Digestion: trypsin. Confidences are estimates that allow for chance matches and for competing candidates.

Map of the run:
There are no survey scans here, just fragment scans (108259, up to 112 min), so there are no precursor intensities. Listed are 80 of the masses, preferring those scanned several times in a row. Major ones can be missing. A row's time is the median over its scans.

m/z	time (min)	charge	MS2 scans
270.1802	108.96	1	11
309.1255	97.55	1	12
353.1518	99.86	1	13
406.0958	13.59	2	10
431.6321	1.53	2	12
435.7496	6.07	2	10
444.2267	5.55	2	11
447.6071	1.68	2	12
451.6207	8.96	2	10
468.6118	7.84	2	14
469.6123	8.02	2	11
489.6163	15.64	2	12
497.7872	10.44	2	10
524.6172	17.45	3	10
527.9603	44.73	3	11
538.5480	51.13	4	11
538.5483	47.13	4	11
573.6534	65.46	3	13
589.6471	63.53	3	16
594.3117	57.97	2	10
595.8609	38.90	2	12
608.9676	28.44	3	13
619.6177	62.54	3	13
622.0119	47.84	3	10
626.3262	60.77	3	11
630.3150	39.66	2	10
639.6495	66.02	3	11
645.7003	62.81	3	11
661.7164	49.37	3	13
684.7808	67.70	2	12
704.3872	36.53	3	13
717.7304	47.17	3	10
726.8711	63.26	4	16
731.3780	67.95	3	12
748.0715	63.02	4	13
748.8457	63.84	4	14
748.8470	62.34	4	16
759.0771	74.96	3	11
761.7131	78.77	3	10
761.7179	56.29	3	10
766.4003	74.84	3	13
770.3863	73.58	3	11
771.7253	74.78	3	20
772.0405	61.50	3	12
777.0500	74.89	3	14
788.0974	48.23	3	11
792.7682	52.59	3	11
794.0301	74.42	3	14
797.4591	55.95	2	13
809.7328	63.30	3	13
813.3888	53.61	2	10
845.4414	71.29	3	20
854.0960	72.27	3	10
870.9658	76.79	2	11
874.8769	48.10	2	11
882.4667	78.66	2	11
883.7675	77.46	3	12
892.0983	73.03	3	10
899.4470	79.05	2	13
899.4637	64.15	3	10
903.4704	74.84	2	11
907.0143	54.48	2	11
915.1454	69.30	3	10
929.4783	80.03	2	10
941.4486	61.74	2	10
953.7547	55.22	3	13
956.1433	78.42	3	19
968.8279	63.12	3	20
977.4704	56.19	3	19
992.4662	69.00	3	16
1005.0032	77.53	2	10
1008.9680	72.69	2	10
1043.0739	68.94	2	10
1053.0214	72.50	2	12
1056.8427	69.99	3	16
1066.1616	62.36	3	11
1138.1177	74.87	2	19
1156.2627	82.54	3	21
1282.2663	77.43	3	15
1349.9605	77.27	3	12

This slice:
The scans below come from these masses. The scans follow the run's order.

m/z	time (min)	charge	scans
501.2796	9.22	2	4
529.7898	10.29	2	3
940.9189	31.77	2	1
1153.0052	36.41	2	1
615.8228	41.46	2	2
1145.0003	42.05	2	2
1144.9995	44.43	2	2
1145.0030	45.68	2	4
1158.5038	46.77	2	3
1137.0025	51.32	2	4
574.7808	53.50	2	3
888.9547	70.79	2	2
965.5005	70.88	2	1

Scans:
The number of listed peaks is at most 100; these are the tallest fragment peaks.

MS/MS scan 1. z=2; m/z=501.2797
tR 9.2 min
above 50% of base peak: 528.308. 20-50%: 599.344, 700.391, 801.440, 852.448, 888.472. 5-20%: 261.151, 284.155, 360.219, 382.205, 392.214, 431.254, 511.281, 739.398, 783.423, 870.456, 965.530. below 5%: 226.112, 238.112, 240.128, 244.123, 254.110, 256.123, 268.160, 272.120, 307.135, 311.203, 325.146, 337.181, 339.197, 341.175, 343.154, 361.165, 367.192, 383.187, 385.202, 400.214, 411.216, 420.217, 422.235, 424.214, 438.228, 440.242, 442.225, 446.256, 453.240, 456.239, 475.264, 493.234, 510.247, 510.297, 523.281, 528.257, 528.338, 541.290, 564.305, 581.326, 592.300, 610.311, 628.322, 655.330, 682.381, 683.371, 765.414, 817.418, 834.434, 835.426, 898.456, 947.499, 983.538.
Assigned peaks:
261.151	y2 +NK
360.219	y3 +V
431.254	y4 +A
528.308	y5 +P
599.344	y6 +A
700.391	y7 +T
801.440	y8 +T
888.472	y9 +S
244.123	y2-17
511.281	y5-17
682.381	y7-18
683.371	y7-17
783.423	y8-18
392.214	y8-18^2
870.456	y9-18
284.155	b3-18
385.202	b4-18
456.239	b5-18
339.197	internal APAV
361.165	internal STTA
382.205	internal PAVN
Interpretation: LSTTAPAVNK (prob. 0.99)

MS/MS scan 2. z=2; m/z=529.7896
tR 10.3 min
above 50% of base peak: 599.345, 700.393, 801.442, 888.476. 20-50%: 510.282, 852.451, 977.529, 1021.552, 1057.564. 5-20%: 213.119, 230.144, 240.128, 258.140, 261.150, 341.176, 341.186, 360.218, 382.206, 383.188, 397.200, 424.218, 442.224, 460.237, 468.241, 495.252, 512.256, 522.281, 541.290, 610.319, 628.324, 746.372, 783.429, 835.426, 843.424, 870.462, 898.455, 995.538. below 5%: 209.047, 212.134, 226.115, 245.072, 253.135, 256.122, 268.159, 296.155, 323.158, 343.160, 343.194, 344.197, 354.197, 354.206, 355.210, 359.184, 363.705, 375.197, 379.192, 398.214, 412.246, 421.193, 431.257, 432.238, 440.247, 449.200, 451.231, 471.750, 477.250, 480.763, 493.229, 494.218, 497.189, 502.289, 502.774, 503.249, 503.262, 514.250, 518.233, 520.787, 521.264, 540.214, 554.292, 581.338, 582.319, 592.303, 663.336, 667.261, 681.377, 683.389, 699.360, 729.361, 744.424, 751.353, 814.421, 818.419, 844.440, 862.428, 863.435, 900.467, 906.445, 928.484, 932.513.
Against scan 1, the neutral mass is about 57.02 Da heavier. The peaks in common include that scan's y2, y3, y4, y6, y7, y8 and y9.
Assigned peaks:
261.150	y2 +NK
360.218	y3 +V
431.257	y4 +A
599.345	y6 +AP
700.393	y7 +T
801.442	y8 +T
888.476	y9 +S
258.140	b2 +(cam)-LS
359.184	b3 +T
460.237	b4 +T
628.324	b6 +AP
699.360	b7 +A
343.194	y3-17
582.319	y6-17
783.429	y8-18
870.462	y9-18
240.128	b2-18
341.176	b3-18
442.224	b4-18
610.319	b6-18
230.144	a2
520.787	p-18^2
382.206	internal PAVN
Interpretation: (cam)-LSTTAPAVNK (prob. 0.85)

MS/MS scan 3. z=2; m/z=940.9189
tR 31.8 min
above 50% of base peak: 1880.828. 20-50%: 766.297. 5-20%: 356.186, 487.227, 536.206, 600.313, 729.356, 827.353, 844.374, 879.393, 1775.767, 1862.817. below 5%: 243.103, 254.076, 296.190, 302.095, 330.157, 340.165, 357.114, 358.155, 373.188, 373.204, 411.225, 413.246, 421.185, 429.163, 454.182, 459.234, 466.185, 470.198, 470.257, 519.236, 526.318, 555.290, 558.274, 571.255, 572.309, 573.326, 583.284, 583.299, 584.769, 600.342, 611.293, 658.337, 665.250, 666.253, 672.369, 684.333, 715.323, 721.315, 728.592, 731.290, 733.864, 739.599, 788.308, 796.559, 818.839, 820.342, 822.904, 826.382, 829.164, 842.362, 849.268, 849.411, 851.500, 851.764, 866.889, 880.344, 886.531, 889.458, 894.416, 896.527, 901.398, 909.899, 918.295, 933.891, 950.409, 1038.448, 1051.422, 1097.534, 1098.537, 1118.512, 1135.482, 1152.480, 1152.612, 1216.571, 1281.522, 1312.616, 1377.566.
Assigned peaks:
421.185	y3 +NC(cam)K
536.206	y4 +D
665.250	y5 +E
766.297	y6 +T
879.393	y7 +I
519.236	y9^2 +GT
1152.480	y10 +D
1281.522	y11 +E
827.353	y14^2 +QMI
356.186	b3 +LNQ
487.227	b4 +M
600.313	b5 +I
729.356	b6 +E
844.374	b7 +D
901.398	b8 +G
1216.571	b11 +TIT
1377.566	y12-17
818.839	y14-17^2
470.198	b4-17
583.284	b5-17
826.382	b7-18
1097.534	b10-18
459.234	a4
1880.828	p
302.095	internal EDG
373.188	internal QMI
373.204	internal GTIT
Interpretation: LNQMIEDGTITEDNC(cam)K (prob. 0.99)

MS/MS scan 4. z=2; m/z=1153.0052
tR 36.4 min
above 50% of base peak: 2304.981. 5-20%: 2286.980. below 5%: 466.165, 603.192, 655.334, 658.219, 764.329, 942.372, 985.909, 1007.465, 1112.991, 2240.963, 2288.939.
Assigned peaks:
658.219	b5
942.372	b8 +GLN
764.329	b7-64
2304.981	p
Interpretation: M(ox)FSEM(ox)GLNSTGGLSNNSNGMPK (prob. 0.60)

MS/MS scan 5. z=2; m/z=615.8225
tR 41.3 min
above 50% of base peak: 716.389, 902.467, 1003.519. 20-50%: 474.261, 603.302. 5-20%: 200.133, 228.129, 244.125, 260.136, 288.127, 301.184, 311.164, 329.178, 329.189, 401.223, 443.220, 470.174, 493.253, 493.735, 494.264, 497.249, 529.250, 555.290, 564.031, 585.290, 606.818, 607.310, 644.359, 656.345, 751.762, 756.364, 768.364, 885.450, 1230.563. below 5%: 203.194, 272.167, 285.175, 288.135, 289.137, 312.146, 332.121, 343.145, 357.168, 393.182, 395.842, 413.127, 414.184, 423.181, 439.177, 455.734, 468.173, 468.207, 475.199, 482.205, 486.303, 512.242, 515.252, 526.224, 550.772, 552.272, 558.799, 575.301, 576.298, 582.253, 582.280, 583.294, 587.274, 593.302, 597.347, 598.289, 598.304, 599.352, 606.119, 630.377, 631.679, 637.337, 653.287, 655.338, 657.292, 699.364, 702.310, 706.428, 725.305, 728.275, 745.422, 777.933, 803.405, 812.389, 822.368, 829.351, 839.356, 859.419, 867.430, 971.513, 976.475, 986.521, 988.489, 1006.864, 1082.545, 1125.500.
Assigned peaks:
474.261	y4
603.302	y5 +E
716.389	y6 +L
902.467	y7 +W
1003.519	y8 +T
558.799	y9^2 +I
228.129	b2 +NI
329.178	b3 +T
515.252	b4 +W
585.290	y5-18
699.364	y6-17
885.450	y7-17
443.220	y7-17^2
493.253	y8-18^2
493.735	y8-17^2
311.164	b3-18
312.146	b3-17
497.249	b4-18
301.184	a3
606.818	p-18^2
607.310	p-17^2
Interpretation: NITWLENNVK (prob. 0.99)

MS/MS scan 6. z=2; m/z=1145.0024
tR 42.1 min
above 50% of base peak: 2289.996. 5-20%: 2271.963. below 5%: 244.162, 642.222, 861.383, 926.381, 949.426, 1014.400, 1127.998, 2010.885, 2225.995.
Assigned peaks:
244.162	y2 +PK
861.383	y8
2010.885	y20
642.222	b5
926.381	b8 +GLN
Interpretation: MFSEM(ox)GLNSTGGLSNNSNGMPK (prob. 0.45) / M(ox)FSEMGLNSTGGLSNNSNGMPK (prob. 0.15)

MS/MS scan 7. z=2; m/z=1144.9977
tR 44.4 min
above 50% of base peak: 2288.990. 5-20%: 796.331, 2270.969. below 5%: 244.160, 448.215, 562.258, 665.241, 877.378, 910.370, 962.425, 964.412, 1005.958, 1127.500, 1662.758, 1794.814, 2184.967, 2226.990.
Assigned peaks:
244.160	y2 +PK
448.215	y4 +GM(ox)
562.258	y5 +N
877.378	y8 +NNS
964.412	y9 +S
1794.814	y18
962.425	y19^2 +E
1005.958	y20^2 +S
796.331	b7
910.370	b8 +N
665.241	b6-18
2288.990	p
Interpretation: MFSEMGLNSTGGLSNNSNGM(ox)PK (prob. 0.90)

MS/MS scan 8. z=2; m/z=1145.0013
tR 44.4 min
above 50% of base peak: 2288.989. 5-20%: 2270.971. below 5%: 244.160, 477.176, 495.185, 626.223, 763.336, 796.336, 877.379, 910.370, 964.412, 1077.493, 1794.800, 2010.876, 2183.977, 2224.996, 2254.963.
Same precursor as scan 7 and at about the same time. Shared peaks include that scan's b7, b8, y8, y9 and y18.
Assigned peaks:
763.336	y7
877.379	y8 +N
964.412	y9 +S
1077.493	y10 +L
1794.800	y18
2010.876	y20 +SE
495.185	b4
626.223	b5 +M
796.336	b7 +GL
910.370	b8 +N
477.176	b4-18
2288.989	p
Interpretation: MFSEMGLNSTGGLSNNSNGM(ox)PK (prob. 0.90)

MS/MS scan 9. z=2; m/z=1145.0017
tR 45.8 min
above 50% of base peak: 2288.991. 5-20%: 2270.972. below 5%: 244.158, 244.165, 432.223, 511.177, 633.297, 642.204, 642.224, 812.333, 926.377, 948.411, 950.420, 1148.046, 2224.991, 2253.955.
Assigned peaks:
244.165	y2 +PK
432.223	y4 +GM
633.297	y6 +SN
948.411	y9 +SNN
511.177	b4
642.224	b5 +M
812.333	b7 +GL
926.377	b8 +N
2288.991	p
Interpretation: M(ox)FSEMGLNSTGGLSNNSNGMPK (prob. 0.80) / MFSEM(ox)GLNSTGGLSNNSNGMPK (prob. 0.05)

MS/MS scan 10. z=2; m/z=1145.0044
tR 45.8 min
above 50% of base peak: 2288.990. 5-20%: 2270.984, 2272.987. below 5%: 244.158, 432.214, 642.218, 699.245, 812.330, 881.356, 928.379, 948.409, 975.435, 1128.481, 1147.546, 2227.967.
Assigned peaks:
948.409	y9
642.218	b5
699.245	b6 +G
812.330	b7 +L
2288.990	p
Interpretation: M(ox)FSEMGLNSTGGLSNNSNGMPK (prob. 0.35) / MFSEM(ox)GLNSTGGLSNNSNGMPK (prob. 0.20)

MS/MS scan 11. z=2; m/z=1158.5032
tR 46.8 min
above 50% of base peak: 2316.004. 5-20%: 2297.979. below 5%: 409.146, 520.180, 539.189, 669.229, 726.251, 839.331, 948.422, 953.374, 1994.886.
Assigned peaks:
1994.886	y20
409.146	b3 +(carb)-MFS
669.229	b5 +EM
726.251	b6 +G
839.331	b7 +L
953.374	b8 +N
520.180	b4-18
Interpretation: (carb)-MFSEMGLNSTGGLSNNSNGMPK (prob. 0.40)

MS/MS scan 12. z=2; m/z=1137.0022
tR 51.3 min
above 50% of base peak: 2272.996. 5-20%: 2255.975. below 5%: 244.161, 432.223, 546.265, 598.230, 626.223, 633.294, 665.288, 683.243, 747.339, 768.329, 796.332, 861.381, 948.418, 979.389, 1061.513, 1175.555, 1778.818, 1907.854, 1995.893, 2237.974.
Against scan 7, the neutral mass is about 15.99 Da lighter. Shared peaks include that scan's b7 and y2. Moved by the same mass: that scan's y4 to 432.223, y5 to 546.265, y8 to 861.381, y9 to 948.418, y18 to 1778.818.
Assigned peaks:
244.161	y2 +PK
432.223	y4 +GM
546.265	y5 +N
633.294	y6 +S
747.339	y7 +N
861.381	y8 +N
948.418	y9 +S
1061.513	y10 +L
1175.555	y12 +GG
1778.818	y18
1907.854	y19 +E
626.223	b5
683.243	b6 +G
796.332	b7 +L
979.389	b9-18
598.230	a5
Interpretation: MFSEMGLNSTGGLSNNSNGMPK (prob. 0.99)

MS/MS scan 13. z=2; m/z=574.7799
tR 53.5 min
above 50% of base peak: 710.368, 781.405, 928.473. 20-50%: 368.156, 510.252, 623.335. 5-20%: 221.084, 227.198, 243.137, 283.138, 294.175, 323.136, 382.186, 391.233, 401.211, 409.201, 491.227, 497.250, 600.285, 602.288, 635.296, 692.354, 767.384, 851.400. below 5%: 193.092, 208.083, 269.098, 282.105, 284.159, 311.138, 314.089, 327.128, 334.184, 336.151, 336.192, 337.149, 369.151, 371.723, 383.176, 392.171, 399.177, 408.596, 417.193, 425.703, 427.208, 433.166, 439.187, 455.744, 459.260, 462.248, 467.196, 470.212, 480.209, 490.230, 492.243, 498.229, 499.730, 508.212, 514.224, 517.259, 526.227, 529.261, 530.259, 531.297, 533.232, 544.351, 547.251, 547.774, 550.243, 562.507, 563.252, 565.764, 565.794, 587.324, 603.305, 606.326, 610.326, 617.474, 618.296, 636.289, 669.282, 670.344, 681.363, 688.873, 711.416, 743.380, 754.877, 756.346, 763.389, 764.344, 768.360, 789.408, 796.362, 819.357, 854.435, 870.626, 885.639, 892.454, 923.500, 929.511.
Assigned peaks:
409.201	y3 +DFK
510.252	y4 +T
623.335	y5 +I
710.368	y6 +S
781.405	y7 +A
928.473	y8 +F
368.156	b3 +GYF
526.227	b5 +AS
492.243	y4-18
692.354	y6-18
763.389	y7-18
508.212	b5-18
498.229	a5
311.138	internal YF
417.193	internal SITD
Interpretation: GYFASITDFK (prob. 0.99)

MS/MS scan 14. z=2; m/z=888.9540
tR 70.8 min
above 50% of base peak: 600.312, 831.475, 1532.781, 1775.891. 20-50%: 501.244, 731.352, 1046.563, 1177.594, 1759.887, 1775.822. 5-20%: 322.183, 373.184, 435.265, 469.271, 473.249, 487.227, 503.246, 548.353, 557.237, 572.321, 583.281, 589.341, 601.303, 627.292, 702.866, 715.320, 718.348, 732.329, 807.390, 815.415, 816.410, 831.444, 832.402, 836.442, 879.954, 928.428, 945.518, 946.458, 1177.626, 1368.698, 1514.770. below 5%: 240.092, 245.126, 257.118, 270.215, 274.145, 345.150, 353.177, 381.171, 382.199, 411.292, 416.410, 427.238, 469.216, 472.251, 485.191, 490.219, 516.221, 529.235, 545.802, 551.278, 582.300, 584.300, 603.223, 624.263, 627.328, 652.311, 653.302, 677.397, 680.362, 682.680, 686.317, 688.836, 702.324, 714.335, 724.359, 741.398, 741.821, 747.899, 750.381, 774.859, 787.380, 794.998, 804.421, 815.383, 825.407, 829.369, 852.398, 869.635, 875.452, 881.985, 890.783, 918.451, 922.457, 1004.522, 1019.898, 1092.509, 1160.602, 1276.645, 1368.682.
Assigned peaks:
322.183	y2 +FR
435.265	y3 +I
548.353	y4 +I
677.397	y5 +E
831.475	y7 +PG
945.518	y8 +N
1046.563	y9 +T
1177.594	y10 +M
1276.645	y11 +V
702.866	y12^2 +Q
1532.781	y13 +Q
245.126	b2 +ML
373.184	b3 +Q
501.244	b4 +Q
600.312	b5 +V
731.352	b6 +M
832.402	b7 +T
946.458	b8 +N
1514.770	y13-18
582.300	b5-18
583.281	b5-17
714.335	b6-17
815.383	b7-17
928.428	b8-18
473.249	a4
572.321	a5
918.451	a8
879.954	p-18^2
469.271	internal LQQV
Interpretation: MLQQVMTNPGEIIFR (prob. 0.99)

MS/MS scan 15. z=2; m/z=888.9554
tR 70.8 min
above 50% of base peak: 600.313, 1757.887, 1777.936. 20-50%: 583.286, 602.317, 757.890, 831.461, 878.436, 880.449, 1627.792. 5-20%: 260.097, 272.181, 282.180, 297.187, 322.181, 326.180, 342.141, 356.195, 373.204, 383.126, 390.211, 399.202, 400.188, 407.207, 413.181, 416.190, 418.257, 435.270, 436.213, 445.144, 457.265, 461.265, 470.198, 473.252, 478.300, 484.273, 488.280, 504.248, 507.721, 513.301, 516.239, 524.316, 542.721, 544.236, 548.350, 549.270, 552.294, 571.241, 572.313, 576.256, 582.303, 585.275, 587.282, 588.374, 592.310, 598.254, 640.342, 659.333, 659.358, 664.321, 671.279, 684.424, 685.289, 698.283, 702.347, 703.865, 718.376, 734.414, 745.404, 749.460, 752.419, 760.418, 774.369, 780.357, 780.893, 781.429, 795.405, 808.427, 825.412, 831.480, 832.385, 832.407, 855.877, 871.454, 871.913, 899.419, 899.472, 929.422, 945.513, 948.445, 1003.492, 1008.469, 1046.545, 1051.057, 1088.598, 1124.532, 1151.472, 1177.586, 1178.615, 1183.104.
The same precursor as scan 14 and at about the same time. Recurring here: scan 14's b7, y2, y3, y4, y7, y8, y9 and y10.
Assigned peaks:
322.181	y2 +FR
435.270	y3 +I
548.350	y4 +I
734.414	y6 +GE
831.480	y7 +P
945.513	y8 +N
473.252	y8^2
1046.545	y9 +T
1177.586	y10 +M
600.313	b5
832.407	b7 +MT
757.890	y13-18^2
582.303	b5-18
583.286	b5-17
929.422	b8-17
880.449	p-17^2
Interpretation: MLQQVMTNPGEIIFR (prob. 0.99)

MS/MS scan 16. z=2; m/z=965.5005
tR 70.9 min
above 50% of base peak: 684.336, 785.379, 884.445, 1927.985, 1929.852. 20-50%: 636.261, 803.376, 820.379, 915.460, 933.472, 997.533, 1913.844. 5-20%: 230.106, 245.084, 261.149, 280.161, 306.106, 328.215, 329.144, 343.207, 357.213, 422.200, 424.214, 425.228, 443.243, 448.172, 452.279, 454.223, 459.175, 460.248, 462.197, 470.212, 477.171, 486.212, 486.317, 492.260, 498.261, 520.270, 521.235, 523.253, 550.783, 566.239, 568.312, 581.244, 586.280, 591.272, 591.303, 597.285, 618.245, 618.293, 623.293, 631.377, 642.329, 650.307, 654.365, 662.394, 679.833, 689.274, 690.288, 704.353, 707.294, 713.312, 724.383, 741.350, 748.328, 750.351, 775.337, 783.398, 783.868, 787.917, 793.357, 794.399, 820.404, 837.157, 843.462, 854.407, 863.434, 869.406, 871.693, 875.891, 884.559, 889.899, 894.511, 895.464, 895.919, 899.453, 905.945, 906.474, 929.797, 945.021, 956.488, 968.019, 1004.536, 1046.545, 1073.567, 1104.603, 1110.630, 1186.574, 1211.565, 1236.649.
Assigned peaks:
424.214	y3 +YNK
684.336	y5 +PY
785.379	y6 +T
884.445	y7 +V
997.533	y8 +I
1110.630	y9 +L
521.235	b6
636.261	b7 +D
707.294	b8 +A
820.379	b9 +L
933.472	b10 +L
1046.545	b11 +I
618.245	b7-18
915.460	b10-18
956.488	p-18^2
Interpretation: AASYGADALLIVTPYYNK (prob. 0.99)

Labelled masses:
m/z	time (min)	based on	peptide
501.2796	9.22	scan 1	LSTTAPAVNK
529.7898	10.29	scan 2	(cam)-LSTTAPAVNK
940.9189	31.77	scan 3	LNQMIEDGTITEDNC(cam)K
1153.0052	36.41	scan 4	M(ox)FSEM(ox)GLNSTGGLSNNSNGMPK (uncertain)
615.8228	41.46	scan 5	NITWLENNVK
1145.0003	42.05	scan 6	MFSEM(ox)GLNSTGGLSNNSNGMPK (only a guess)
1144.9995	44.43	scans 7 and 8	MFSEMGLNSTGGLSNNSNGM(ox)PK
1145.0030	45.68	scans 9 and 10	M(ox)FSEMGLNSTGGLSNNSNGMPK (site uncertain)
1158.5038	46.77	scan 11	(carb)-MFSEMGLNSTGGLSNNSNGMPK (only a guess)
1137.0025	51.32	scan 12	MFSEMGLNSTGGLSNNSNGMPK
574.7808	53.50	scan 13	GYFASITDFK
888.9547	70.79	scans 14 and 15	MLQQVMTNPGEIIFR
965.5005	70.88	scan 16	AASYGADALLIVTPYYNK